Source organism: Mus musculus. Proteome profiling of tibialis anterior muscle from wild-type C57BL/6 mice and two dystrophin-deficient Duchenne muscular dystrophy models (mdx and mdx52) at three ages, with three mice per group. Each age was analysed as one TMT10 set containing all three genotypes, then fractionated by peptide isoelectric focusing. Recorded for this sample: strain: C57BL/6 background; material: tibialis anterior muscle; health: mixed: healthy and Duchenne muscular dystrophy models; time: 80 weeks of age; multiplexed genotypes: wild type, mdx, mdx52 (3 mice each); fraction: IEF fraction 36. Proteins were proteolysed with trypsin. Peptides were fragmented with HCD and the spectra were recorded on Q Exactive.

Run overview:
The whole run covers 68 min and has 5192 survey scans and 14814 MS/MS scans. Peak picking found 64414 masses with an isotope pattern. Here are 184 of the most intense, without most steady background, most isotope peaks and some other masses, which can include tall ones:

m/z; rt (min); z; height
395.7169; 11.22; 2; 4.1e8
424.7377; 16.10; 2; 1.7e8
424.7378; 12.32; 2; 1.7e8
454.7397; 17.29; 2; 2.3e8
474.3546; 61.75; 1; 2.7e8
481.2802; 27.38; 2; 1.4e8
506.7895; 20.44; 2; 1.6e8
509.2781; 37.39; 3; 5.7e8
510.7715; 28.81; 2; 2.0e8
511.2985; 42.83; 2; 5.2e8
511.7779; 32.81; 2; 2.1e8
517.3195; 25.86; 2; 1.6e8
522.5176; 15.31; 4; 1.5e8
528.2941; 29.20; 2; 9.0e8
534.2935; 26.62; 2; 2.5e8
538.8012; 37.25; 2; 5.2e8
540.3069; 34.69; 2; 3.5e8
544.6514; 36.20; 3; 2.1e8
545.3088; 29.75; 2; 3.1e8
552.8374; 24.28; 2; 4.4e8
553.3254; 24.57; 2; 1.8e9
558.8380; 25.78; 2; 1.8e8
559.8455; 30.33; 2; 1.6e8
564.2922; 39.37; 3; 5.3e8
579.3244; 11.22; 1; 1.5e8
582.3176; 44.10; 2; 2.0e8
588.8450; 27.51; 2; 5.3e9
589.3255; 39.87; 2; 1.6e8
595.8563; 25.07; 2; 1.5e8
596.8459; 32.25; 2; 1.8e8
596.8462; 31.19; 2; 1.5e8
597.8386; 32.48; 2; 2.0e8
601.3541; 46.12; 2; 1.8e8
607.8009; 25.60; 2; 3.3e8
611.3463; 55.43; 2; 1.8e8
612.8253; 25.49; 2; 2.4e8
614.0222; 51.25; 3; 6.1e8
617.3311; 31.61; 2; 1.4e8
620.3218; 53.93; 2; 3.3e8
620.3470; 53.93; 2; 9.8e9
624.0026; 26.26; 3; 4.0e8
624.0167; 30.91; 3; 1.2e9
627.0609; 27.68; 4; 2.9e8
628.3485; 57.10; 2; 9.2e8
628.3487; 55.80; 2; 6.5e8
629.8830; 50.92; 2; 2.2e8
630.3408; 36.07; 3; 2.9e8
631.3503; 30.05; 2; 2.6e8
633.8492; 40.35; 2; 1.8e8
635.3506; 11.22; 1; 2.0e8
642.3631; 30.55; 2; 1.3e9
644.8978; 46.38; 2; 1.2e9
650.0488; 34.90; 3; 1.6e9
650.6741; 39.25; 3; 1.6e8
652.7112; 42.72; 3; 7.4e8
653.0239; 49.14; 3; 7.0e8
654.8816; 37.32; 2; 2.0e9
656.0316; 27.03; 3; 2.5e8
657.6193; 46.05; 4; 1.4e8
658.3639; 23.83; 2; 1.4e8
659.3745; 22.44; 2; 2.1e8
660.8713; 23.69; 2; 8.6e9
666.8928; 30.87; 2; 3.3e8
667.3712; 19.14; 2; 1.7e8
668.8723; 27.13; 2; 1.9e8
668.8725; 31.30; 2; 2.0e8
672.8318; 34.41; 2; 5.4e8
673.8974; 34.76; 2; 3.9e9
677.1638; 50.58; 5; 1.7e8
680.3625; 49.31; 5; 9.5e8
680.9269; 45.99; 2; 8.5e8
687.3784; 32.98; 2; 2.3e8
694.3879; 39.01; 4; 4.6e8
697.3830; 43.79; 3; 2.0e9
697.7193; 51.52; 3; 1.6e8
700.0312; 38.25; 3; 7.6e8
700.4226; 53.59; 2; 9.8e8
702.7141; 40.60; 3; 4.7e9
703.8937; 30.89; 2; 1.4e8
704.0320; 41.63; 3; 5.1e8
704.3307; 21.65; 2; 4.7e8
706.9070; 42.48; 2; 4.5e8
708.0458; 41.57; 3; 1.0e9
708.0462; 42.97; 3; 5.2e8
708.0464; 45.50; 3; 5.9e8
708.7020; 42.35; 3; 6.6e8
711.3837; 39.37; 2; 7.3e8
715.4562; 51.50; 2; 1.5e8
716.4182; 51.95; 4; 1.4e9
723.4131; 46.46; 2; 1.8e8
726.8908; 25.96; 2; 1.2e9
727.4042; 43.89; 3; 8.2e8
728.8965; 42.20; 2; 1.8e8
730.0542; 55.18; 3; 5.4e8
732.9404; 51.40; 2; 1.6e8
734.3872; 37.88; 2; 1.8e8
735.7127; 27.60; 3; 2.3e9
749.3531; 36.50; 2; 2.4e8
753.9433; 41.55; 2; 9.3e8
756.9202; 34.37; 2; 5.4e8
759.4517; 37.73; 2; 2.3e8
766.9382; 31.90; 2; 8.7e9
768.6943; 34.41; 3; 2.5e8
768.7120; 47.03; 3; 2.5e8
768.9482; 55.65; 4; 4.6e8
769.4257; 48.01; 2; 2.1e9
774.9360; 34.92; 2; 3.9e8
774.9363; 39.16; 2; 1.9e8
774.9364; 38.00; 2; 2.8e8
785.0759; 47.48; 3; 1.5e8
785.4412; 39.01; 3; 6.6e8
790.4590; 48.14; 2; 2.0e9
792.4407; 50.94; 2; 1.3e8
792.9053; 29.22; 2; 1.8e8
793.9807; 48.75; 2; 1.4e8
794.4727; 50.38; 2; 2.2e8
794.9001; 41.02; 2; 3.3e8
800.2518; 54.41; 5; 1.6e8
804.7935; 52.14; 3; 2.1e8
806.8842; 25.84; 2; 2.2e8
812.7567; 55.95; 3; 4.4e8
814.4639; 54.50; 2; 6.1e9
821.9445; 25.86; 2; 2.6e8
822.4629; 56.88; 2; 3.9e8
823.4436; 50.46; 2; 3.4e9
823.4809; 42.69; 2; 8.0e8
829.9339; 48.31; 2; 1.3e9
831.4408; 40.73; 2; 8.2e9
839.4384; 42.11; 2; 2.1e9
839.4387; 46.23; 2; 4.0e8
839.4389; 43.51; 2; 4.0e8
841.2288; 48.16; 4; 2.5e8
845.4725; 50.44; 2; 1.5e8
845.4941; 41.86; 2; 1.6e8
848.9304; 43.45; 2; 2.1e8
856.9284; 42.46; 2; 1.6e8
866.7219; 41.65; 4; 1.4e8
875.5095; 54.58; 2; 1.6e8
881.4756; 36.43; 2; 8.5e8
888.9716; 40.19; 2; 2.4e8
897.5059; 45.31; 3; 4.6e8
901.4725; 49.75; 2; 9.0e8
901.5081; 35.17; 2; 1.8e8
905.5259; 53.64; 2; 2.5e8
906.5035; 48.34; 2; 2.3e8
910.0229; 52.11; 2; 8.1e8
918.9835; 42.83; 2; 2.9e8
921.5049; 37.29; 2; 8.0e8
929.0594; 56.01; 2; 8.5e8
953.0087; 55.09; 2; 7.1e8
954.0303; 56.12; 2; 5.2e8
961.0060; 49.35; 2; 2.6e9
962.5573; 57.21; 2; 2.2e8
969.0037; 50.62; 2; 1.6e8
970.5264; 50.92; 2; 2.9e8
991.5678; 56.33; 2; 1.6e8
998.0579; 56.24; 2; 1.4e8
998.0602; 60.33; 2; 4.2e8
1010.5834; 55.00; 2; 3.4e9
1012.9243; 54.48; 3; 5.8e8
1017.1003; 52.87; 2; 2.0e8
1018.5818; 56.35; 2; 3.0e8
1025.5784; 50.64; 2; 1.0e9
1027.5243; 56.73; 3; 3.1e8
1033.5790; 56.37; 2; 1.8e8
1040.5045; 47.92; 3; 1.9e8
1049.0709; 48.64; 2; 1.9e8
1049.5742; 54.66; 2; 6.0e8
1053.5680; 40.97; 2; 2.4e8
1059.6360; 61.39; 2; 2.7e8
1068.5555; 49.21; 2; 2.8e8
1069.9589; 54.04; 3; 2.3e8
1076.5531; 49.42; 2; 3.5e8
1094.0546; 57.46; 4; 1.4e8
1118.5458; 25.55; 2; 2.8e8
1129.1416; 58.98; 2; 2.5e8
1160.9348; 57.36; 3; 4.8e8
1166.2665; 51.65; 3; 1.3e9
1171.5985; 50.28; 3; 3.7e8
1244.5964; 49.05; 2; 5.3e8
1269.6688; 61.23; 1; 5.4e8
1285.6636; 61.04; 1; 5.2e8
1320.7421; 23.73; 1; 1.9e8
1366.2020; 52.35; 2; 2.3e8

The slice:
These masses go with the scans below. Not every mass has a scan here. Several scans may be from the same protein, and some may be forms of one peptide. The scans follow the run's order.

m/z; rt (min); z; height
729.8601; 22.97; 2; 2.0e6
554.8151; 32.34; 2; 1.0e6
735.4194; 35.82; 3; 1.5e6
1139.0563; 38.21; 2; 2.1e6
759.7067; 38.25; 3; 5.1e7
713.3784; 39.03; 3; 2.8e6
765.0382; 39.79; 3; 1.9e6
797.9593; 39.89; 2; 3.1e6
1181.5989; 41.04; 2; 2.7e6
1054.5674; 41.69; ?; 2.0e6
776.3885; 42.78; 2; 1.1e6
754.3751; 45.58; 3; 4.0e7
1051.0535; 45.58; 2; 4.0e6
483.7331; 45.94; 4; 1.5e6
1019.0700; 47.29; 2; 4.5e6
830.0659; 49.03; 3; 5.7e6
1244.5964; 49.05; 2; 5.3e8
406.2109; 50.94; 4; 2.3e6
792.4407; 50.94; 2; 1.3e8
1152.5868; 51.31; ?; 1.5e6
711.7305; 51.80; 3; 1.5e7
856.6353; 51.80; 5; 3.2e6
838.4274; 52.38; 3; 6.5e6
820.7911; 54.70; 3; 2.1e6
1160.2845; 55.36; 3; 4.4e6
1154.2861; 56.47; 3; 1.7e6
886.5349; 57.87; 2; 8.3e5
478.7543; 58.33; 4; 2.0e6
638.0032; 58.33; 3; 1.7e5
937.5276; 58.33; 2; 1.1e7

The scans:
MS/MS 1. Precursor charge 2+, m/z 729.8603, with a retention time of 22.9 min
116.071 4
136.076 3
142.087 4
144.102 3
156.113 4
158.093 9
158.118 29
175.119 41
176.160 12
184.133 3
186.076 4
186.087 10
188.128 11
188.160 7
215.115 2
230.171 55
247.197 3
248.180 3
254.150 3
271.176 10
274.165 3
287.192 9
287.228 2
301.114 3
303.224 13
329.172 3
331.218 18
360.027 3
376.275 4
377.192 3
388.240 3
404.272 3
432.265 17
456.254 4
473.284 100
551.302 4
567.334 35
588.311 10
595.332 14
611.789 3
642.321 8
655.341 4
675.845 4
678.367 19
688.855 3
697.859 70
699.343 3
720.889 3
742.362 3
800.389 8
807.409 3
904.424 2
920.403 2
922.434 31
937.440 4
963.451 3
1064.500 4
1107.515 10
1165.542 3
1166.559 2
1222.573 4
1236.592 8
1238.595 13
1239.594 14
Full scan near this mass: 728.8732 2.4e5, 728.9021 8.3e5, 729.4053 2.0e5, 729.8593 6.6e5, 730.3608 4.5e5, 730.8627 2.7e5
Match: [TMT6plex]-TTYM[Oxidation]EDGQIR
Assignment confidence: 0.99
From: Glutamyl aminopeptidase (Enpep, P16406)
Peak identities: y(1) = 175.119; y(4) = 473.284; y(5) = 588.311; b(1) = 331.218; b(2) = 432.265; b(3) = 595.332; b(4) = 742.362; y(1)-NH3 = 158.093; y(2)-NH3 = 271.176; y(4)-NH3 = 456.254; y(6)-H2O = 699.343; y(7)-CH4SO = 800.389; y(8)-CH4SO = 963.451; y(9)-CH4SO = 1064.500; b(4)-CH4SO = 678.367; b(5)-CH4SO = 807.409; b(6)-CH4SO = 922.434; b(8)-CH4SO = 1107.515; a(1) = 303.224; a(2) = 404.272; a(3) = 567.334; parent-CH4SO(2+) = 697.859; internal GQ = 186.087; internal DGQ = 301.114; immonium Y = 136.076; whole tag = 230.171

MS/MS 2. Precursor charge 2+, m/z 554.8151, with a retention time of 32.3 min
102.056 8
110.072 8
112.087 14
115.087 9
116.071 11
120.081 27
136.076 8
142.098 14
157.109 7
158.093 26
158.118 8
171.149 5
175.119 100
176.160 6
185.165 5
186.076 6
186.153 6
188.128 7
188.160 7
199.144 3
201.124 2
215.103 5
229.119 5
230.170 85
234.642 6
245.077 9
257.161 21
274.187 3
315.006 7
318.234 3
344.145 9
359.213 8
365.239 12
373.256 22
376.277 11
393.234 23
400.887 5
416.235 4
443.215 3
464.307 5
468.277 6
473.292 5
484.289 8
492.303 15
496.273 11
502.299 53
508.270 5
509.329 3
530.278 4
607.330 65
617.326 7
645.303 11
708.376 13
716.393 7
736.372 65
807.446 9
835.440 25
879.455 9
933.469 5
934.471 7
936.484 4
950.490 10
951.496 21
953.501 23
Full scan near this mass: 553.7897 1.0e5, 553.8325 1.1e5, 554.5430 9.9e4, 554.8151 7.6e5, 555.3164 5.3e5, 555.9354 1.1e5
Match: [TMT6plex]-YVDEVVR
Assignment confidence: 0.99
From: Choline-phosphate cytidylyltransferase A (Pcyt1a, P49586)
Peak identities: y(1) = 175.119; y(2) = 274.187; y(3) = 373.256; y(4) = 502.299; y(5) = 617.326; y(6) = 716.393; b(1) = 393.234; b(2) = 492.303; b(3) = 607.330; b(4) = 736.372; b(5) = 835.440; y(1)-H2O = 157.109; y(1)-NH3 = 158.093; y(2)-NH3 = 257.161; y(4)-H2O = 484.289; a(1) = 365.239; a(2) = 464.307; a(4) = 708.376; a(5) = 807.446; internal VV-CO = 171.149; internal VV = 199.144; internal EV-CO = 201.124; internal VD = 215.103; internal EV = 229.119; internal DE = 245.077; internal VDE = 344.145; internal VDEV = 443.215; immonium E = 102.056; immonium R-NH3 = 112.087; immonium Y = 136.076; whole tag = 230.170

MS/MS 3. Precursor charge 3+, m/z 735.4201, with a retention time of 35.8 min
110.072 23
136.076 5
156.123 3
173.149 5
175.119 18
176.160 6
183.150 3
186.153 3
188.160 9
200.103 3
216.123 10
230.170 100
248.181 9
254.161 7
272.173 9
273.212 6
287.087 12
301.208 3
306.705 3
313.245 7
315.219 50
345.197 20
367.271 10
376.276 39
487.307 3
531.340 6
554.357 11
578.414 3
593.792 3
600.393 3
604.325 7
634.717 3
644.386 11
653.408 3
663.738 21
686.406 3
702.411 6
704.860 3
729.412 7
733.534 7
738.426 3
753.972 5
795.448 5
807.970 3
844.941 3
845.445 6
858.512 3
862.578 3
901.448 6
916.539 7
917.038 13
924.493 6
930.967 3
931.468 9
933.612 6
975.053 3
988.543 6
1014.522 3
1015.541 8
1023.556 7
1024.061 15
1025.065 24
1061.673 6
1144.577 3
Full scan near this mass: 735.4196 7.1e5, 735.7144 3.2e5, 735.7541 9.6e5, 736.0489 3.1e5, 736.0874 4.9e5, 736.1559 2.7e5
Match: [TMT6plex]-DAQEK[Succinyl]LEQAEK[TMT6plex]K[TMT6plex]
Assignment confidence: 0.90
From: Tropomyosin beta chain (Tpm2, P58774)
Peak identities: y(1) = 376.276; y(2) = 733.534; y(2)(2+) = 367.271; y(3) = 862.578; y(4) = 933.612; y(5) = 1061.673; y(5)(2+) = 531.340; b(1) = 345.197; b(5) = 901.448; b(6) = 1014.522; parent-H2O(3+) = 729.412; whole tag = 230.170

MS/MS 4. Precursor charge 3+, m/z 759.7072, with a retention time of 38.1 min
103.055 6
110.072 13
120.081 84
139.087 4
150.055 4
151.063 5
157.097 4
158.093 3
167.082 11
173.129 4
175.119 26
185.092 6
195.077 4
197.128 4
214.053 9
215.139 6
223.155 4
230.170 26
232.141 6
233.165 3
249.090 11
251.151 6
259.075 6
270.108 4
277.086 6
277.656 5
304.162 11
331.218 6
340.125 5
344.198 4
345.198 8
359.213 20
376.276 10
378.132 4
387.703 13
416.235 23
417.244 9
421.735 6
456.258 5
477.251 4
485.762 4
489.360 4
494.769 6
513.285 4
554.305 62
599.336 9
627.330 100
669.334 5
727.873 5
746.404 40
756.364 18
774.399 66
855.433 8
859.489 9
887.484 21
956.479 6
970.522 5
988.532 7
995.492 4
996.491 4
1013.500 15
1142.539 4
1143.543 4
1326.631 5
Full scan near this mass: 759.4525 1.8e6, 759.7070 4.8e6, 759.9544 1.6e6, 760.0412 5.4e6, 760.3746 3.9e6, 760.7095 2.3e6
Match: [TMT6plex]-EGPNFITM[Oxidation]EGTVSDHIER
Assignment confidence: 0.99
From: Phosphorylase b kinase regulatory subunit beta (Phkb, Q7TSH2)
Peak identities: y(1) = 175.119; y(2) = 304.162; y(3) = 417.244; y(4) = 554.305; y(4)(2+) = 277.656; y(5) = 669.334; y(6) = 756.364; y(7) = 855.433; y(8) = 956.479; y(9) = 1013.500; y(10) = 1142.539; b(1) = 359.213; b(2) = 416.235; b(3) = 513.285; b(4) = 627.330; b(5) = 774.399; b(6) = 887.484; b(7) = 988.532; y(1)-NH3 = 158.093; y(9)-H2O = 995.492; y(12)-CH4SO = 1326.631; b(7)-H2O = 970.522; a(1) = 331.218; a(4) = 599.336; a(5) = 746.404; a(6) = 859.489; internal IT-H2O = 197.128; internal IT = 215.139; internal HI-CO = 223.155; internal TM[Oxidation] = 249.090; internal HI = 251.151; internal M[Oxidation]E-H2O = 259.075; internal M[Oxidation]E = 277.086; internal SDH = 340.125; internal TM[Oxidation]E = 378.132; immonium H = 110.072; immonium F = 120.081; whole tag = 230.170; y(9)-H2O M+1 = 996.491; y(10) M+1 = 1143.543

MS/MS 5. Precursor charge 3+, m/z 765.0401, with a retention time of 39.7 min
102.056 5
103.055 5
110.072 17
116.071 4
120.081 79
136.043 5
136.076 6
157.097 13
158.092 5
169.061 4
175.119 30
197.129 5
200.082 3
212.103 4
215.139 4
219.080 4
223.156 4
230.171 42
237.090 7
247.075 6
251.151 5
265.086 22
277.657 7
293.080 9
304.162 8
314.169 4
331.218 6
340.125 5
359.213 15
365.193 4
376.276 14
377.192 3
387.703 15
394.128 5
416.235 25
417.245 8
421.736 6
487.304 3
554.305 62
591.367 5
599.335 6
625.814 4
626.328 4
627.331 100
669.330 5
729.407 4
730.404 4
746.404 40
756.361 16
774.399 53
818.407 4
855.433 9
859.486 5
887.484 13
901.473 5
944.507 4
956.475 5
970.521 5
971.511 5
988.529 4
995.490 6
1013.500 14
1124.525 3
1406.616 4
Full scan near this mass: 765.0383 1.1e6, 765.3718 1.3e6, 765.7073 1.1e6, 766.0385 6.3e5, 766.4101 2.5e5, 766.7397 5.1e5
Relative to scan 4, the neutral mass is about 16.00 Da heavier. Recurring here: scan 4's y(3), y(4), y(4)(2+), y(5), y(6), y(7), y(8) and y(9).
Match: [TMT6plex]-EGPNFITM[Dioxidation]EGTVSDHIER
Assignment confidence: 0.90
From: Phosphorylase b kinase regulatory subunit beta (Phkb, Q7TSH2)
Peak identities: y(1) = 175.119; y(2) = 304.162; y(3) = 417.245; y(4) = 554.305; y(4)(2+) = 277.657; y(5) = 669.330; y(6) = 756.361; y(7) = 855.433; y(8) = 956.475; y(9) = 1013.500; y(12) = 1406.616; b(1) = 359.213; b(2) = 416.235; b(4) = 627.331; b(5) = 774.399; b(6) = 887.484; b(7) = 988.529; y(1)-NH3 = 158.092; y(10)-H2O = 1124.525; b(7)-H2O = 970.521; b(7)-NH3 = 971.511; a(1) = 331.218; a(4) = 599.335; a(5) = 746.404; a(6) = 859.486; internal IT-H2O = 197.129; internal PN = 212.103; internal IT = 215.139; internal HI-CO = 223.156; internal TM[Dioxidation]-CO = 237.090; internal TM[Dioxidation]-H2O = 247.075; internal HI = 251.151; internal TM[Dioxidation] = 265.086; internal M[Dioxidation]E = 293.080; internal SDH = 340.125; internal TM[Dioxidation]E = 394.128; immonium E = 102.056; immonium H = 110.072; immonium F = 120.081; whole tag = 230.171

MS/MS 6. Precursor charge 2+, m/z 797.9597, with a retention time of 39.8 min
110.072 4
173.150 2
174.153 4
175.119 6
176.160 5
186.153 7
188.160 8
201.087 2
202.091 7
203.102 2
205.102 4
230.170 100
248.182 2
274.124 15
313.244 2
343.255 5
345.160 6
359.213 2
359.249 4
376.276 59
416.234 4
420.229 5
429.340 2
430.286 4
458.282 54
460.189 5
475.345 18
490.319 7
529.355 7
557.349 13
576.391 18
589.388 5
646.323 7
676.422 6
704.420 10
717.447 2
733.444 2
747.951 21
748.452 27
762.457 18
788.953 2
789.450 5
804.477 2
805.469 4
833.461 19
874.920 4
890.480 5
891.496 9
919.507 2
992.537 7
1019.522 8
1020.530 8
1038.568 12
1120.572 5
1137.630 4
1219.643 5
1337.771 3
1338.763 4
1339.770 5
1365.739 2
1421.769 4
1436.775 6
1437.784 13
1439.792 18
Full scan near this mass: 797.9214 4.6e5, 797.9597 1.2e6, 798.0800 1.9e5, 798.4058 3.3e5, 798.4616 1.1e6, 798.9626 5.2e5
Match: [TMT6plex]-K[Succinyl]VFEGETVK[TMT6plex]
Assignment confidence: 0.90
From: Myotilin (Myot, Q9JIF9)
Peak identities: y(1) = 376.276; y(2) = 475.345; y(3) = 576.391; y(5) = 762.457; y(6) = 891.496; y(7) = 1038.568; y(8) = 1137.630; b(1) = 458.282; b(2) = 557.349; b(3) = 704.420; b(4) = 833.461; b(5) = 890.480; b(6) = 1019.522; b(7) = 1120.572; b(8) = 1219.643; y(1)-NH3 = 359.249; a(1) = 430.286; a(2) = 529.355; a(3) = 676.422; a(4) = 805.469; parent-H2O(2+) = 788.953; parent-NH3(2+) = 789.450; whole tag = 230.170; b(6) M+1 = 1020.530

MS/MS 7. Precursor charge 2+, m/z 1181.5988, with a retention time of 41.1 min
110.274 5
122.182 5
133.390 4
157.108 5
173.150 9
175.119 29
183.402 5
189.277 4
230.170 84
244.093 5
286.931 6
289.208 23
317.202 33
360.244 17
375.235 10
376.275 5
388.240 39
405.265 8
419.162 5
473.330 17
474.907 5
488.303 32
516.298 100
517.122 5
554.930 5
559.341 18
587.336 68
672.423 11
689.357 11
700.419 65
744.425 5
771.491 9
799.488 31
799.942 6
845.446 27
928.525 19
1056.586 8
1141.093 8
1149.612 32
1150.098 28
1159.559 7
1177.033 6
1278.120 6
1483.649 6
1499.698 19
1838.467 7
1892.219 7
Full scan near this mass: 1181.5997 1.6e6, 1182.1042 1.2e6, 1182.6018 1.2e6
Match: [TMT6plex]-SAQALVEQM[Oxidation]ANEGVNAESIR
Assignment confidence: 0.99
From: Dystrophin (Dmd, P11531)
Peak identities: y(1) = 175.119; y(3) = 375.235; y(6) = 689.357; y(8) = 845.446; b(1) = 317.202; b(2) = 388.240; b(3) = 516.298; b(4) = 587.336; b(5) = 700.419; b(6) = 799.488; b(7) = 928.525; b(8) = 1056.586; y(1)-H2O = 157.108; a(1) = 289.208; a(2) = 360.244; a(3) = 488.303; a(4) = 559.341; a(5) = 672.423; a(6) = 771.491; internal NE = 244.093; whole tag = 230.170

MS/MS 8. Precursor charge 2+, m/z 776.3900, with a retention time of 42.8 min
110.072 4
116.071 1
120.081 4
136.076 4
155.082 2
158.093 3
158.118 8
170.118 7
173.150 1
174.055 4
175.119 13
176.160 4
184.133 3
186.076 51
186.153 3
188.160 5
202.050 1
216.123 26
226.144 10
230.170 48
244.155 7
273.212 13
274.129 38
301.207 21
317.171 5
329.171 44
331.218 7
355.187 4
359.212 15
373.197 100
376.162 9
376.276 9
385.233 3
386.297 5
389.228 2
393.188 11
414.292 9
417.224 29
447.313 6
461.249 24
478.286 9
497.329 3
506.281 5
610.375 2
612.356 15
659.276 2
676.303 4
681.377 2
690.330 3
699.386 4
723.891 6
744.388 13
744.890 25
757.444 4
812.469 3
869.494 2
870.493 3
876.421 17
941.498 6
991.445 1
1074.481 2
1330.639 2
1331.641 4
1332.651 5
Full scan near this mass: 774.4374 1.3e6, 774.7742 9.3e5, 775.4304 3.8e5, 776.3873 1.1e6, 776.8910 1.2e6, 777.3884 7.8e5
Match: [TMT6plex]-ALM[Oxidation]DSLGPEW[Dioxidation]R
Assignment confidence: 0.90
From: Mitochondrial import receptor subunit TOM34 (Tomm34, Q9CYG7)
Peak identities: y(1) = 175.119; y(2) = 393.188; y(5) = 676.303; y(7) = 876.421; y(8) = 991.445; b(1) = 301.207; b(2) = 414.292; y(1)-NH3 = 158.093; y(2)-NH3 = 376.162; y(5)-NH3 = 659.276; y(9)-CH4SO = 1074.481; b(3)-CH4SO = 497.329; b(4)-CH4SO = 612.356; b(5)-CH4SO = 699.386; b(6)-CH4SO = 812.469; b(7)-CH4SO = 869.494; a(1) = 273.212; a(2) = 386.297; parent-CH4SO(2+) = 744.388; whole tag = 230.170

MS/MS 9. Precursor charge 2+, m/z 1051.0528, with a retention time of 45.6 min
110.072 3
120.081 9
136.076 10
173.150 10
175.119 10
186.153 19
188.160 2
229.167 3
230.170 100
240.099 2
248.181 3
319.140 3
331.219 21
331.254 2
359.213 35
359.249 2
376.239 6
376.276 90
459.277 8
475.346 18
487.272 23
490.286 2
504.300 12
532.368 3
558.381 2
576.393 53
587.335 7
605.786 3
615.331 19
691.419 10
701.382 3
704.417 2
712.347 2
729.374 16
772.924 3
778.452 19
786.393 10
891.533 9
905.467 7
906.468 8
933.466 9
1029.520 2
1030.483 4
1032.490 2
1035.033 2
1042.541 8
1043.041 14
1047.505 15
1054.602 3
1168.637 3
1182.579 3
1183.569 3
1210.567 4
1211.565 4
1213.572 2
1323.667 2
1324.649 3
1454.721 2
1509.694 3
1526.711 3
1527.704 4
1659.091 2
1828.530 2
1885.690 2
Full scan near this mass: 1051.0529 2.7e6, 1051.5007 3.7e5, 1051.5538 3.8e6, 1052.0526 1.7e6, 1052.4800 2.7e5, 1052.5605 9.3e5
Match: [TMT6plex]-EQQNGFNYLSDTVK[TMT6plex]
Assignment confidence: 0.99
From: Dystrophin (Dmd, P11531)
Peak identities: y(1) = 376.276; y(2) = 475.346; y(3) = 576.393; y(4) = 691.419; y(5) = 778.452; y(6) = 891.533; y(7) = 1054.602; y(8) = 1168.637; b(1) = 359.213; b(2) = 487.272; b(3) = 615.331; b(4) = 729.374; b(5) = 786.393; b(6) = 933.466; b(7) = 1047.505; b(8) = 1210.567; b(9) = 1323.667; y(1)-NH3 = 359.249; y(3)-H2O = 558.381; b(4)-NH3 = 712.347; b(7)-NH3 = 1030.483; a(1) = 331.219; a(2) = 459.277; a(3) = 587.335; a(4) = 701.382; a(6) = 905.467; a(8) = 1182.579; parent-NH3(2+) = 1042.541; internal NGF = 319.140; immonium F = 120.081; immonium Y = 136.076; whole tag = 230.170; a(6) M+1 = 906.468; parent-NH3(2+) M+1 = 1043.041; b(8) M+1 = 1211.565

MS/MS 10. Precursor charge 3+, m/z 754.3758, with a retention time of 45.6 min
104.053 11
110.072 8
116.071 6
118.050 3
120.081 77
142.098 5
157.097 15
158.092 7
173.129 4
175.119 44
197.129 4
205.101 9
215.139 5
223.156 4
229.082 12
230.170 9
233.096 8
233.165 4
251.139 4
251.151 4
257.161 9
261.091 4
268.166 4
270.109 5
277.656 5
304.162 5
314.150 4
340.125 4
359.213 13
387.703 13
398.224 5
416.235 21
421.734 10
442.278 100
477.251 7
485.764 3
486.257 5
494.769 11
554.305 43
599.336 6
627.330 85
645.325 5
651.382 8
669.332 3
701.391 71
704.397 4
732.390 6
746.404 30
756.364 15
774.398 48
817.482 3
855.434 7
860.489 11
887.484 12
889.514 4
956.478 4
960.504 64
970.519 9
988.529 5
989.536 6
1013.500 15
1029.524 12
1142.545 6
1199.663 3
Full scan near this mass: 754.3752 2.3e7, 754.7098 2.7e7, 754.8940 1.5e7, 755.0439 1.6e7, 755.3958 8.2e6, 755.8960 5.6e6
Compared with scan 4, the neutral mass is about 15.99 Da lighter. Shared peaks include that scan's y(4), y(4)(2+), y(5), y(6), y(7), y(8), y(9) and y(10).
Match: [TMT6plex]-EGPNFITMEGTVSDHIER
Assignment confidence: 0.99
From: Phosphorylase b kinase regulatory subunit beta (Phkb, Q7TSH2)
Peak identities: y(1) = 175.119; y(2) = 304.162; y(4) = 554.305; y(4)(2+) = 277.656; y(5) = 669.332; y(6) = 756.364; y(7) = 855.434; y(8) = 956.478; y(9) = 1013.500; y(10) = 1142.545; b(1) = 359.213; b(2) = 416.235; b(4) = 627.330; b(5) = 774.398; b(6) = 887.484; b(7) = 988.529; y(1)-NH3 = 158.092; b(2)-H2O = 398.224; b(7)-H2O = 970.519; a(4) = 599.336; a(5) = 746.404; internal IT-H2O = 197.129; internal TM-CO = 205.101; internal IT = 215.139; internal HI-CO = 223.156; internal TM = 233.096; internal HI = 251.151; internal ME = 261.091; internal SDH = 340.125; immonium M = 104.053; immonium H = 110.072; immonium F = 120.081; whole tag = 230.170; b(7) M+1 = 989.536

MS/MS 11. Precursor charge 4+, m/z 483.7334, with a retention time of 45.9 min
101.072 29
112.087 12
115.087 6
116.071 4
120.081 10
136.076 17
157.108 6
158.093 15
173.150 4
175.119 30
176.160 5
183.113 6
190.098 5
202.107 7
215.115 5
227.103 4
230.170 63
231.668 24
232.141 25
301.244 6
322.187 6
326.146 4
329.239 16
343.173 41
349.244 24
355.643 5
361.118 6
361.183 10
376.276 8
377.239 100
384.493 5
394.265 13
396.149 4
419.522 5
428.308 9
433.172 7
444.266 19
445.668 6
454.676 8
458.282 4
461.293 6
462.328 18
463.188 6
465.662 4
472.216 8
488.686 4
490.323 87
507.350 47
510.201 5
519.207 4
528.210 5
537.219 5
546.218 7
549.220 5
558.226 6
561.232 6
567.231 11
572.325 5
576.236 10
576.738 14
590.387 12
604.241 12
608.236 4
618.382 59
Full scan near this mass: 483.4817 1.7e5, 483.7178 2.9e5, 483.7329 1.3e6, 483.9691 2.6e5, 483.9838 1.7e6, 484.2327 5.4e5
Match: [TMT6plex]-FIQVPENM[Oxidation]SIEEGR and a calcium ion in place of two protons (+37.947 Da), position not fixed by the fragments
Assignment confidence: 0.80
Not ruled out: [TMT6plex]-FIQVP[Oxidation]ENMSIEEGR with a calcium ion in place of two protons (+37.947 Da); the site is not settled (prob. 0.10)
From: Myotilin (Myot, Q9JIF9)
Peak identities for the first candidate: y(1) = 175.119; y(2) = 232.141; y(3) = 361.183; y(10)(2+) = 608.236; b(1) = 377.239; b(2) = 490.323; b(3) = 618.382; y(1)-H2O = 157.108; y(1)-NH3 = 158.093; y(2)-NH3 = 215.115; y(3)-H2O = 343.173; y(6)-H2O(2+) = 355.643; y(10)-CH4SO(2+) = 576.236; a(1) = 349.244; a(2) = 462.328; a(3) = 590.387; internal PE = 227.103; immonium Q = 101.072; immonium R-NH3 = 112.087; immonium F = 120.081; whole tag = 230.170; y(10)-CH4SO(2+) M+1 = 576.738

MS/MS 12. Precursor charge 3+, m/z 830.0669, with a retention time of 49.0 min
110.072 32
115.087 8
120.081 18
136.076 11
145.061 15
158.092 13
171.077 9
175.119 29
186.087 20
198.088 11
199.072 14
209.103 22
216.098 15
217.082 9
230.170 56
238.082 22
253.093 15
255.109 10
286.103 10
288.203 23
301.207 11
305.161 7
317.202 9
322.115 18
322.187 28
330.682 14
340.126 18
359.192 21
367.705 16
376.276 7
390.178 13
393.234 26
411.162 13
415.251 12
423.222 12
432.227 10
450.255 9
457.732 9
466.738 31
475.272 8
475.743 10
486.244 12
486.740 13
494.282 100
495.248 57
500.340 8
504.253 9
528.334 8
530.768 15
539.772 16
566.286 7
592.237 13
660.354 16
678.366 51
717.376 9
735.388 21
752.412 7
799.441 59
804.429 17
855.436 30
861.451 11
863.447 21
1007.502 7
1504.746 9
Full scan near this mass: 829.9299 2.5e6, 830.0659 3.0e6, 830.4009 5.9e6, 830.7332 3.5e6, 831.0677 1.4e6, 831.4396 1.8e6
Match: [TMT6plex]-YTPSGQSGAAASESLFISN[Deamidated]HAY
Assignment confidence: 0.90
From: Fructose-bisphosphate aldolase A (Aldoa, P05064)
Peak identities: y(3) = 390.178; y(5) = 592.237; b(1) = 393.234; b(2) = 494.282; b(4) = 678.366; b(5) = 735.388; b(6) = 863.447; b(8) = 1007.502; b(4)-H2O = 660.354; b(5)-H2O = 717.376; internal SGA-H2O = 198.088; internal SGA = 216.098; internal SN[Deamidated]H-H2O = 322.115; internal SN[Deamidated]H = 340.126; internal SN[Deamidated]HA = 411.162; immonium H = 110.072; immonium F = 120.081; immonium Y = 136.076; whole tag = 230.170

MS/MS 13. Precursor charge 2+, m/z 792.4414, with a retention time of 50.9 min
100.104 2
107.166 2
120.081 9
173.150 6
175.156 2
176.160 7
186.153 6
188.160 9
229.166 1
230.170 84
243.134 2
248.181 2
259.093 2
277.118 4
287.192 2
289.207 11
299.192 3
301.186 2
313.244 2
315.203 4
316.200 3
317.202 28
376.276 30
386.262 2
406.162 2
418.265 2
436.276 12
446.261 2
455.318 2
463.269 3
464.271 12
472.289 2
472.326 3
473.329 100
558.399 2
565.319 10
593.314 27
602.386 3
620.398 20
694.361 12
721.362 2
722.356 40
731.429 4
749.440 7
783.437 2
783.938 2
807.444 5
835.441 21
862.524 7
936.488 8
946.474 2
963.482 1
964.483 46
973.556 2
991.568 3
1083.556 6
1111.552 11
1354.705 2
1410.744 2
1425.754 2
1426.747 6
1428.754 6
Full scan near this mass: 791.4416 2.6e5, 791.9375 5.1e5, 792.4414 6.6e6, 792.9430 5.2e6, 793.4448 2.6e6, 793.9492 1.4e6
Match: [TMT6plex]-SFEELEFPK[TMT6plex]
Assignment confidence: 0.99
From: Phosphorylase b kinase regulatory subunit beta (Phkb, Q7TSH2)
Peak identities: y(1) = 376.276; y(2) = 473.329; y(3) = 620.398; y(4) = 749.440; y(5) = 862.524; y(6) = 991.568; b(1) = 317.202; b(2) = 464.271; b(3) = 593.314; b(4) = 722.356; b(5) = 835.441; b(6) = 964.483; b(7) = 1111.552; y(2)-H2O = 455.318; y(3)-H2O = 602.386; y(4)-H2O = 731.429; y(6)-H2O = 973.556; b(2)-H2O = 446.261; b(6)-H2O = 946.474; a(1) = 289.207; a(2) = 436.276; a(3) = 565.319; a(4) = 694.361; a(5) = 807.444; a(6) = 936.488; a(7) = 1083.556; parent-H2O(2+) = 783.437; internal EL = 243.134; internal EE = 259.093; internal FE = 277.118; internal FEE = 406.162; immonium F = 120.081; whole tag = 230.170; parent-H2O(2+) M+1 = 783.938

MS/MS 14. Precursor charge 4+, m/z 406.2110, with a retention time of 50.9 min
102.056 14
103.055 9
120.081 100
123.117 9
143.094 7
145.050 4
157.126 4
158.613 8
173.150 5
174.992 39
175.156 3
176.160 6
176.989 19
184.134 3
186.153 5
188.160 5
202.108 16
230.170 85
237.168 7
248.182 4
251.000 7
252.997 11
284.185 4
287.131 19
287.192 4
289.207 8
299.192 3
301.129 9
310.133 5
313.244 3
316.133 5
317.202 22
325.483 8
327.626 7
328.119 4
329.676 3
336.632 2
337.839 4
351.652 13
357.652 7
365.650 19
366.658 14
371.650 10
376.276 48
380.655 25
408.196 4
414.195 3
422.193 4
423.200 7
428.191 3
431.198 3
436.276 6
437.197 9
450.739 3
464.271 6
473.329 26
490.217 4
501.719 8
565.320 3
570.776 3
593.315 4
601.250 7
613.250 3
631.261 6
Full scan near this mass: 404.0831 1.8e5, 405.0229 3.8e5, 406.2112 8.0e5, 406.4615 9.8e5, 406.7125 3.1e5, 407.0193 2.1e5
Match: no reliable match

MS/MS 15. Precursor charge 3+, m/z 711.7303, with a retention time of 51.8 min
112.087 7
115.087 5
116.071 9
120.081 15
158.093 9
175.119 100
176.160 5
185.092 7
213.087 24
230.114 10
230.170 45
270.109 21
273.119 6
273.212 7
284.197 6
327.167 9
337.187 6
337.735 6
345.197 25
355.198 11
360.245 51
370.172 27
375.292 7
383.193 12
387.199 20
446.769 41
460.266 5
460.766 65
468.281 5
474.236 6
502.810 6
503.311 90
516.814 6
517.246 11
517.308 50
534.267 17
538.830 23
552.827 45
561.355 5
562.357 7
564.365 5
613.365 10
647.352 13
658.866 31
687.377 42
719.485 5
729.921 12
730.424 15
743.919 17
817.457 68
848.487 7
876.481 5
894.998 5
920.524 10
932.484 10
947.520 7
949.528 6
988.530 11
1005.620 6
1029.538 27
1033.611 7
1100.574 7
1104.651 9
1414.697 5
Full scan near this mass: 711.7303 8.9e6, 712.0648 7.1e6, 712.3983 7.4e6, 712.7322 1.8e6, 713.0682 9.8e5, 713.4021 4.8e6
Match: [TMT6plex]-DK[TMT6plex]W[Dioxidation]LAPDGLIFPDR
Assignment confidence: 0.90
From: Protein arginine N-methyltransferase 1 (Prmt1, Q9JIF0)
Peak identities: y(1) = 175.119; y(3) = 387.199; y(4) = 534.267; y(5) = 647.352; y(7) = 817.457; y(8) = 932.484; y(9) = 1029.538; y(10) = 1100.574; y(13)(2+) = 894.998; b(1) = 345.197; b(3) = 920.524; b(3)(2+) = 460.766; b(4) = 1033.611; b(4)(2+) = 517.308; b(5) = 1104.651; b(5)(2+) = 552.827; b(7)(2+) = 658.866; b(8)(2+) = 687.377; b(9)(2+) = 743.919; y(1)-NH3 = 158.093; y(2)-NH3 = 273.119; y(3)-NH3 = 370.172; y(4)-NH3 = 517.246; y(12)-NH3 = 1414.697; a(4) = 1005.620; internal PD-CO = 185.092; internal PD = 213.087; internal PDG = 270.109; internal GLI = 284.197; internal PDGL = 383.193; immonium R-NH3 = 112.087; immonium F = 120.081; whole tag = 230.170

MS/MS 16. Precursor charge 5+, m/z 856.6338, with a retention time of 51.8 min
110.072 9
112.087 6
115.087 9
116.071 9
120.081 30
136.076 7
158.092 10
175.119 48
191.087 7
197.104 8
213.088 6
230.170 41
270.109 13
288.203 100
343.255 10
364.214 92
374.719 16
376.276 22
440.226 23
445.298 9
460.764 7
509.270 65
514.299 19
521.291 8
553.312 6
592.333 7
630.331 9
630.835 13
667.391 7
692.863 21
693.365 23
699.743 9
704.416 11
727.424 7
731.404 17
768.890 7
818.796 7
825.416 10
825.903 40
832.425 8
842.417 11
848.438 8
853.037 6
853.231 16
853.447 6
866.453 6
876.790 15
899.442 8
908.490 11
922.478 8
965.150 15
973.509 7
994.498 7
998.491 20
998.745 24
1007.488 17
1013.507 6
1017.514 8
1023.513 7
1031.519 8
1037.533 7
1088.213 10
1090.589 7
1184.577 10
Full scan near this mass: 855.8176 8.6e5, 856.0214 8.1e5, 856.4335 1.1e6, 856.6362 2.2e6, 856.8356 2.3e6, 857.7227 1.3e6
Match: [TMT6plex]-SGFARPGDLEFEDFSQVIN[Deamidated]RVPSDSSLGTPDGRPELR picked at isotope +1
Assignment confidence: 0.45
Not ruled out: [TMT6plex]-SGFARPGDLEFEDFSQ[Deamidated]VINRVPSDSSLGTPDGRPELR picked at isotope +1 (prob. 0.30); [TMT6plex]-SGFARPGDLEFEDFSQVINRVPSDSSLGTPDGRPELR picked at isotope +2 (prob. 0.15)
From: Cdc42-interacting protein 4 (Trip10, Q8CJ53)
Peak identities for the first candidate: y(1) = 175.119; y(2) = 288.203; y(4) = 514.299; y(6) = 727.424; y(6)(2+) = 364.214; y(13)(2+) = 692.863; y(16)(2+) = 842.417; y(24)(3+) = 876.790; b(3) = 521.291; b(4) = 592.333; b(5)(2+) = 374.719; b(8)(2+) = 509.270; b(10)(2+) = 630.331; b(13)(2+) = 825.903; b(14)(2+) = 899.442; b(25)(3+) = 994.498; b(26)(3+) = 1023.513; b(31)(3+) = 1184.577; y(1)-NH3 = 158.092; y(7)-NH3 = 825.416; y(8)-NH3 = 922.478; b(5)-NH3 = 731.404; parent-NH3(5+) = 853.037; internal PD = 213.088; internal PGD = 270.109; internal GRPE = 440.226; immonium R-NH3 = 112.087; immonium F = 120.081; whole tag = 230.170; b(10)(2+) M+1 = 630.835; y(13)(2+) M+1 = 693.365; parent-NH3(5+) M+1 = 853.231

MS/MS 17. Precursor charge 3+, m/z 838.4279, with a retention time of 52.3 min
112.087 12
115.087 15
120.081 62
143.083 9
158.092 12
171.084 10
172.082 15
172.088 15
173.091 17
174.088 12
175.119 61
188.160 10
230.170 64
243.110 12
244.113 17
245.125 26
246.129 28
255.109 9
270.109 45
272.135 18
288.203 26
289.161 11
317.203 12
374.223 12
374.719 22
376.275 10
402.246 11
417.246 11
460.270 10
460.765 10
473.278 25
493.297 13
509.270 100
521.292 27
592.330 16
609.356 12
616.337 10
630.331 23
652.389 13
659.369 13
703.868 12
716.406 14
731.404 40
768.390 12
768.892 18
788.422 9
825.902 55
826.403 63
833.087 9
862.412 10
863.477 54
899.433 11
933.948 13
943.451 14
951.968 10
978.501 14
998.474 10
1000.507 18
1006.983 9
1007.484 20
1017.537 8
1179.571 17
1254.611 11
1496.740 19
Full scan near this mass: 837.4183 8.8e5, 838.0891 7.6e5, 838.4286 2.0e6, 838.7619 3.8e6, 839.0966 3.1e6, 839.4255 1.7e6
Match: [TMT6plex]-SGFARPGDLEFEDFSQVINR
Assignment confidence: 0.99
From: Cdc42-interacting protein 4 (Trip10, Q8CJ53)
Peak identities: y(1) = 175.119; y(2) = 289.161; y(3) = 402.246; y(6) = 716.406; y(7) = 863.477; y(8) = 978.501; y(10) = 1254.611; y(12) = 1496.740; b(1) = 317.203; b(2) = 374.223; b(3) = 521.292; b(4) = 592.330; b(5)(2+) = 374.719; b(8) = 1017.537; b(8)(2+) = 509.270; b(10)(2+) = 630.331; b(11)(2+) = 703.868; b(12)(2+) = 768.390; b(13)(2+) = 825.902; b(14)(2+) = 899.433; b(16)(2+) = 1006.983; y(1)-NH3 = 158.092; y(2)-NH3 = 272.135; b(5)-NH3 = 731.404; b(8)-NH3 = 1000.507; b(15)-H2O(2+) = 933.948; b(16)-NH3(2+) = 998.474; a(3) = 493.297; internal PGD = 270.109; immonium R-NH3 = 112.087; immonium F = 120.081; whole tag = 230.170; b(12)(2+) M+1 = 768.892; b(13)(2+) M+1 = 826.403; b(16)(2+) M+1 = 1007.484

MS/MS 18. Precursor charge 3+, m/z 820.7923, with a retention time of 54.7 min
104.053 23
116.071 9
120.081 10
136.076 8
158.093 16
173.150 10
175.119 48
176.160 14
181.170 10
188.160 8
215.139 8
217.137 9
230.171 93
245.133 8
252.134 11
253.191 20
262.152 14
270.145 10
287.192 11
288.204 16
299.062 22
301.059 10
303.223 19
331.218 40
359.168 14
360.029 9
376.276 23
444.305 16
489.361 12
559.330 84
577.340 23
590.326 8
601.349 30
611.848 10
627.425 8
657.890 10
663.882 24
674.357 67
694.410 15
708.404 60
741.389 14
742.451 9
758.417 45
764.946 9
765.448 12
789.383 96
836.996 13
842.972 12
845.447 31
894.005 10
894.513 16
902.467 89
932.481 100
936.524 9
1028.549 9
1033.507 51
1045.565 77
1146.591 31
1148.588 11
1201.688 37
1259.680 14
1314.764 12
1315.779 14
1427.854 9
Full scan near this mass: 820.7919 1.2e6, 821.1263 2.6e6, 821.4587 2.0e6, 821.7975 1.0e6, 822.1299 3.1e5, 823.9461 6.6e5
Match: [TMT6plex]-ALTQDDGVAK[TMT6plex]LSIN[Deamidated]TPNSR picked at isotope +1
Assignment confidence: 0.30
Not ruled out: [TMT6plex]-ALTQDDGVAK[TMT6plex]LSINTPN[Deamidated]SR picked at isotope +1 (prob. 0.05); another sequence or form (prob. 0.65)
From: Complement C3 (C3, P01027), if the peptide is right
Peak identities for the first candidate: y(1) = 175.119; y(2) = 262.152; y(12)(2+) = 765.448; b(5) = 758.417; y(1)-NH3 = 158.093; y(3)-NH3 = 359.168; y(14)-NH3(2+) = 842.972; b(5)-NH3 = 741.389; whole tag = 230.171

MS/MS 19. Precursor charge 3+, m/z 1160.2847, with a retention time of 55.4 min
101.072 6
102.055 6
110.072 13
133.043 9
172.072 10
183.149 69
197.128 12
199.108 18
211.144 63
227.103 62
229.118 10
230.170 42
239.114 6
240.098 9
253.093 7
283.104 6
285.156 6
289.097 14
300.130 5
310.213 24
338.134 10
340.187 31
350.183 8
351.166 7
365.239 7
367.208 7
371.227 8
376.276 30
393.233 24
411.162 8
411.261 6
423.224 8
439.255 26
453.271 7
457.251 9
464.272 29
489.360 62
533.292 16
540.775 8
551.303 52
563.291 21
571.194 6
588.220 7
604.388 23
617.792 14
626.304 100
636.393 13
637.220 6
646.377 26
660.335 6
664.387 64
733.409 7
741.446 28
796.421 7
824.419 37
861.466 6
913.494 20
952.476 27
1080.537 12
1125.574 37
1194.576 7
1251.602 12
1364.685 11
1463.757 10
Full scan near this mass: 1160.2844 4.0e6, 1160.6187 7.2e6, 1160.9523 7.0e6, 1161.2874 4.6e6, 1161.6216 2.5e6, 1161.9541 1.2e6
Match: [TMT6plex]-YASIC[Carbamidomethyl]QQNGIVPIVEPEILPDGDHDLK[TMT6plex]
Assignment confidence: 0.99
From: Fructose-bisphosphate aldolase A (Aldoa, P05064) (or a close relative)
Peak identities: y(1) = 376.276; y(2) = 489.360; y(3) = 604.388; y(4) = 741.446; y(4)(2+) = 371.227; y(6) = 913.494; y(6)(2+) = 457.251; y(8) = 1125.574; y(8)(2+) = 563.291; b(1) = 393.233; b(2) = 464.272; b(3) = 551.303; b(4) = 664.387; b(5) = 824.419; b(6) = 952.476; b(7) = 1080.537; b(8) = 1194.576; b(9) = 1251.602; b(10) = 1364.685; b(11) = 1463.757; b(3)-H2O = 533.292; b(4)-H2O = 646.377; a(1) = 365.239; a(4) = 636.393; a(5) = 796.421; internal NG = 172.072; internal PI-CO = 183.149; internal VP = 197.128; internal EP-CO = 199.108; internal PI = 211.144; internal EP = 227.103; internal VE = 229.118; internal DH = 253.093; internal NGI = 285.156; internal C[Carbamidomethyl]Q = 289.097; internal QNG = 300.130; internal IVP = 310.213; internal PEI = 340.187; internal PIVE = 439.255; internal PEIL = 453.271; internal PDGDHD = 637.220; immonium Q = 101.072; immonium E = 102.055; immonium H = 110.072; immonium C(cam) = 133.043; whole tag = 230.170

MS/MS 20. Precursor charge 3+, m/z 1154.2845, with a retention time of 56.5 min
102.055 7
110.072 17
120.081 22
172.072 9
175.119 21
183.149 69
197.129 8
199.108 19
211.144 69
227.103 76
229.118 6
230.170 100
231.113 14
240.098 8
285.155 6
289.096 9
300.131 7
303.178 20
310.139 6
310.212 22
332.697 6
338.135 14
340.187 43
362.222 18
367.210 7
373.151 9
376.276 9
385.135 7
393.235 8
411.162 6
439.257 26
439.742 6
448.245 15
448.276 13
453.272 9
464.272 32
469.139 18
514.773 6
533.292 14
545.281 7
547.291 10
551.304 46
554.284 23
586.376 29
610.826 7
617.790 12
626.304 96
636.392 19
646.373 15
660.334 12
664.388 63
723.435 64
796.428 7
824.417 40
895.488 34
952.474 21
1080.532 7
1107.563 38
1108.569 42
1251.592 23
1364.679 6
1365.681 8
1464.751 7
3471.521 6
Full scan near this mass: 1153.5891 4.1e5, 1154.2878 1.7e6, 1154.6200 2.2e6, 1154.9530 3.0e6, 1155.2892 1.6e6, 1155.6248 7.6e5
Against scan 19, the neutral mass is about 18.00 Da lighter. Recurring here: scan 19's b(3), b(4), b(5), b(6), b(7), b(9), b(10) and y(1). Shifted by that mass, divided by the ion's charge: scan 19's y(3) to 586.376, y(4) to 723.435, y(4)(2+) to 362.222, y(6) to 895.488, y(6)(2+) to 448.245.
Match: [TMT6plex]-YASIC[Carbamidomethyl]QQNGIVPIVEPEILPDGDHD[Dehydrated]LK[TMT6plex]
Assignment confidence: 0.90
From: Fructose-bisphosphate aldolase A (Aldoa, P05064) (or a close relative)
Peak identities: y(1) = 376.276; y(3) = 586.376; y(4) = 723.435; y(4)(2+) = 362.222; y(6) = 895.488; y(6)(2+) = 448.245; y(8) = 1107.563; y(8)(2+) = 554.284; y(9)(2+) = 610.826; b(1) = 393.235; b(2) = 464.272; b(3) = 551.304; b(4) = 664.388; b(5) = 824.417; b(6) = 952.474; b(7) = 1080.532; b(9) = 1251.592; b(10) = 1364.679; y(8)-H2O(2+) = 545.281; b(3)-H2O = 533.292; b(4)-H2O = 646.373; a(4) = 636.392; internal NGI = 285.155; internal QNG = 300.131; internal IVP = 310.212; internal PEI = 340.187; internal PDGD = 385.135; internal PIVE = 439.257; internal PEIL = 453.272; immonium E = 102.055; immonium H = 110.072; whole tag = 230.170; y(8) M+1 = 1108.569; b(10) M+1 = 1365.681

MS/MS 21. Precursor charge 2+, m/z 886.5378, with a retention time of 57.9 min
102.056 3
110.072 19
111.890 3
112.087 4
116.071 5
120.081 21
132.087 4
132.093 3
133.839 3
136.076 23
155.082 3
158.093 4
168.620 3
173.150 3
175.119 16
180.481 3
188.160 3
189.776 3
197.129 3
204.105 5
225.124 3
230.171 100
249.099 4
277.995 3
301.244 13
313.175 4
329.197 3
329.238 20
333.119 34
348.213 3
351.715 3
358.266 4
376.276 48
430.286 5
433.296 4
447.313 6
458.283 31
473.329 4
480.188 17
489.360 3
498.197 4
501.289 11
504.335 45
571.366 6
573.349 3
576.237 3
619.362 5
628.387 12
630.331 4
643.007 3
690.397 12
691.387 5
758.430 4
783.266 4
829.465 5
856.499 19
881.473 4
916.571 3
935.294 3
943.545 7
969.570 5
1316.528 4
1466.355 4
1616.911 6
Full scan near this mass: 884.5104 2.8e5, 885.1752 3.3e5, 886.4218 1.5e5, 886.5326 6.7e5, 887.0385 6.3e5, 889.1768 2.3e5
Match: [TMT6plex]-VELGIDLLADGAK[TMT6plex]
Assignment confidence: 0.75
Not ruled out: another sequence or form (prob. 0.25)
Peak identities: y(1) = 376.276; y(2) = 447.313; y(3) = 504.335; y(4) = 619.362; y(5) = 690.397; y(7) = 916.571; b(1) = 329.238; b(2) = 458.283; b(3) = 571.366; b(4) = 628.387; b(6) = 856.499; y(1)-H2O = 358.266; a(1) = 301.244; a(2) = 430.286; immonium E = 102.056; whole tag = 230.171

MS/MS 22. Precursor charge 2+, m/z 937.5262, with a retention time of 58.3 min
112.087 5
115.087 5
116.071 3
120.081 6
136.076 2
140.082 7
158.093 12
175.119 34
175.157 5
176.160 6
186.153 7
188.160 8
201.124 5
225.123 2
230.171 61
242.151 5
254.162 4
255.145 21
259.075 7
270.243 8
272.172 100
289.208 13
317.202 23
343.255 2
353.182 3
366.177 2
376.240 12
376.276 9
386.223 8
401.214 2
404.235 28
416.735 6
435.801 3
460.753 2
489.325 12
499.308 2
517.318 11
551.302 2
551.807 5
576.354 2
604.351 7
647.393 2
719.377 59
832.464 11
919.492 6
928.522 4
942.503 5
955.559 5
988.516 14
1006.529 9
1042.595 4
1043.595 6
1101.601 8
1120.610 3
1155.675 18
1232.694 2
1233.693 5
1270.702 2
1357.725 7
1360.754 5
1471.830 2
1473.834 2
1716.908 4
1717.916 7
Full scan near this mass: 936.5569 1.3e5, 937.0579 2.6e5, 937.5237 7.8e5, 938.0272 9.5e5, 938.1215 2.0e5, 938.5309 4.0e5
Match: [TMT6plex]-SSLSDISSLLQIEPR
Assignment confidence: 0.99
From: Mitochondrial import receptor subunit TOM34 (Tomm34, Q9CYG7)
Peak identities: y(1) = 175.119; y(2) = 272.172; y(3) = 401.214; y(8) = 955.559; y(9) = 1042.595; y(10) = 1155.675; y(11) = 1270.702; y(12) = 1357.725; b(1) = 317.202; b(2) = 404.235; b(3) = 517.318; b(4) = 604.351; b(5) = 719.377; b(6) = 832.464; b(7) = 919.492; b(8) = 1006.529; b(10) = 1232.694; b(11) = 1360.754; b(12) = 1473.834; y(1)-NH3 = 158.093; y(2)-H2O = 254.162; y(2)-NH3 = 255.145; b(2)-H2O = 386.223; b(3)-H2O = 499.308; b(8)-H2O = 988.516; b(9)-H2O = 1101.601; a(1) = 289.208; a(2) = 376.240; a(3) = 489.325; a(4) = 576.354; parent-H2O(2+) = 928.522; internal SL = 201.124; internal LQ = 242.151; immonium R-NH3 = 112.087; whole tag = 230.171

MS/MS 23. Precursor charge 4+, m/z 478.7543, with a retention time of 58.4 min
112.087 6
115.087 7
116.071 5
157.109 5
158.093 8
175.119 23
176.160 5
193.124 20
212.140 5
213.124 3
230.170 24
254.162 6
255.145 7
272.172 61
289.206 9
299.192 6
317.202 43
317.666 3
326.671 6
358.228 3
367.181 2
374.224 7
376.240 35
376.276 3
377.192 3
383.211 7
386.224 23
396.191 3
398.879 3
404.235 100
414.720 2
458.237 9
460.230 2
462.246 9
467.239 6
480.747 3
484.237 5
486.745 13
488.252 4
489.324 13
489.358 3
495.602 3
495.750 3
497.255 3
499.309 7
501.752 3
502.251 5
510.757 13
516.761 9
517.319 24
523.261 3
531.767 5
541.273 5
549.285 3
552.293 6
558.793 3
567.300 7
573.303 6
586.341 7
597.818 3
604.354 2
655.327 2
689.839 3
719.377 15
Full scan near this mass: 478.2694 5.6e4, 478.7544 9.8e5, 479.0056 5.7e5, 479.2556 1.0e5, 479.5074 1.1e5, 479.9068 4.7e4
Against scan 22, the neutral mass is about 37.95 Da heavier. The peaks in common include that scan's b(1), b(2), b(3), b(4), b(5), y(1) and y(2).
Match: [TMT6plex]-SSLSDISSLLQIEPR, carrying a calcium ion in place of two protons (+37.947 Da) at an undetermined site
Assignment confidence: 0.90
From: Mitochondrial import receptor subunit TOM34 (Tomm34, Q9CYG7)
Peak identities: y(1) = 175.119; y(2) = 272.172; y(8)(2+) = 497.255; b(1) = 317.202; b(2) = 404.235; b(3) = 517.319; b(4) = 604.354; b(5) = 719.377; y(1)-H2O = 157.109; y(1)-NH3 = 158.093; y(2)-H2O = 254.162; y(2)-NH3 = 255.145; y(8)-H2O(2+) = 488.252; y(9)-H2O(2+) = 531.767; b(2)-H2O = 386.224; b(3)-H2O = 499.309; b(4)-H2O = 586.341; a(1) = 289.206; a(2) = 376.240; a(3) = 489.324; immonium R-NH3 = 112.087; whole tag = 230.170

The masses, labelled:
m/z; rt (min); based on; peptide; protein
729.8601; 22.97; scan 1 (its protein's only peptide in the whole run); [TMT6plex]-TTYM[Oxidation]EDGQIR; Enpep (rests on one peptide)
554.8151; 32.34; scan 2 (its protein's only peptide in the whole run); [TMT6plex]-YVDEVVR; Pcyt1a (rests on one peptide)
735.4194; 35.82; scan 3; [TMT6plex]-DAQEK[Succinyl]LEQAEK[TMT6plex]K[TMT6plex]; Tpm2
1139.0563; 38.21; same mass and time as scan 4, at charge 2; [TMT6plex]-EGPNFITM[Oxidation]EGTVSDHIER; Phkb
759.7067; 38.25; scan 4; [TMT6plex]-EGPNFITM[Oxidation]EGTVSDHIER; Phkb
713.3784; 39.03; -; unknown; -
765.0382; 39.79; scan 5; [TMT6plex]-EGPNFITM[Dioxidation]EGTVSDHIER; Phkb
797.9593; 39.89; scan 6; [TMT6plex]-K[Succinyl]VFEGETVK[TMT6plex]; Myot
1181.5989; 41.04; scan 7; [TMT6plex]-SAQALVEQM[Oxidation]ANEGVNAESIR; Dmd
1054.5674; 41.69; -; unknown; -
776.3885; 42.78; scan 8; [TMT6plex]-ALM[Oxidation]DSLGPEW[Dioxidation]R; Tomm34
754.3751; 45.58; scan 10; [TMT6plex]-EGPNFITMEGTVSDHIER; Phkb
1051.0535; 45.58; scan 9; [TMT6plex]-EQQNGFNYLSDTVK[TMT6plex]; Dmd
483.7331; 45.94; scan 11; [TMT6plex]-FIQVPENM[Oxidation]SIEEGR and a calcium ion in place of two protons (+37.947 Da), position not fixed by the fragments (site uncertain); Myot
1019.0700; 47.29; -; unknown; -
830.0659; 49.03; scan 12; [TMT6plex]-YTPSGQSGAAASESLFISN[Deamidated]HAY; Aldoa
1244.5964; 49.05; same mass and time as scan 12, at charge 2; [TMT6plex]-YTPSGQSGAAASESLFISN[Deamidated]HAY; Aldoa
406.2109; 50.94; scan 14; unknown; -
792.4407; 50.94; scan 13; [TMT6plex]-SFEELEFPK[TMT6plex]; Phkb
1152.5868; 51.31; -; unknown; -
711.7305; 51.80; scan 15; [TMT6plex]-DK[TMT6plex]W[Dioxidation]LAPDGLIFPDR; Prmt1
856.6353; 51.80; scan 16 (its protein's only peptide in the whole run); [TMT6plex]-SGFARPGDLEFEDFSQVIN[Deamidated]RVPSDSSLGTPDGRPELR picked at isotope +1 (uncertain); Trip10 (rests on one peptide)
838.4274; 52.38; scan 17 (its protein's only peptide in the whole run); [TMT6plex]-SGFARPGDLEFEDFSQVINR; Trip10 (rests on one peptide)
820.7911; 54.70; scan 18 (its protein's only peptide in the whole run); [TMT6plex]-ALTQDDGVAK[TMT6plex]LSIN[Deamidated]TPNSR picked at isotope +1 (only a guess); C3, if the peptide is right (rests on one peptide)
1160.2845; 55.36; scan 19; [TMT6plex]-YASIC[Carbamidomethyl]QQNGIVPIVEPEILPDGDHDLK[TMT6plex]; Aldoa (or a close relative)
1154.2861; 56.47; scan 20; [TMT6plex]-YASIC[Carbamidomethyl]QQNGIVPIVEPEILPDGDHD[Dehydrated]LK[TMT6plex]; Aldoa (or a close relative)
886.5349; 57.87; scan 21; [TMT6plex]-VELGIDLLADGAK[TMT6plex] (uncertain); -
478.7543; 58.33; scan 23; [TMT6plex]-SSLSDISSLLQIEPR and a calcium ion in place of two protons (+37.947 Da), position not fixed by the fragments; Tomm34
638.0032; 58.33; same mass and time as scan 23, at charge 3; [TMT6plex]-SSLSDISSLLQIEPR plus a calcium ion in place of two protons (+37.947 Da), site not determined; Tomm34
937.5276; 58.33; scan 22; [TMT6plex]-SSLSDISSLLQIEPR; Tomm34

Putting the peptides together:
- Scans 4, 5, 10 and 13: 2 peptides of Phosphorylase b kinase regulatory subunit beta (Phkb, Q7TSH2). These scans cover residues 676-684 and 743-760 of its 1085 residues.
- Scans 6 and 11: 2 peptides of Myotilin (Myot, Q9JIF9). These scans cover residues 250-263 and 357-365 of its 496 residues.
- Scans 7 and 9: 2 peptides of Dystrophin (Dmd, P11531). These scans cover residues 785-804 and 993-1006 of its 3678 residues.
- Scans 8, 22 and 23: 2 peptides of Mitochondrial import receptor subunit TOM34 (Tomm34, Q9CYG7). These scans cover residues 131-141 and 279-293 of its 309 residues.
- Scans 12, 19 and 20: 2 peptides of Fructose-bisphosphate aldolase A (Aldoa, P05064). These scans cover residues 174-200 and 343-364 of its 364 residues. 1 of the peptides could also come from a close relative.
- Scans 16 and 17: 2 peptides of Cdc42-interacting protein 4 (Trip10, Q8CJ53). These scans cover residues 274-310 of its 603 residues.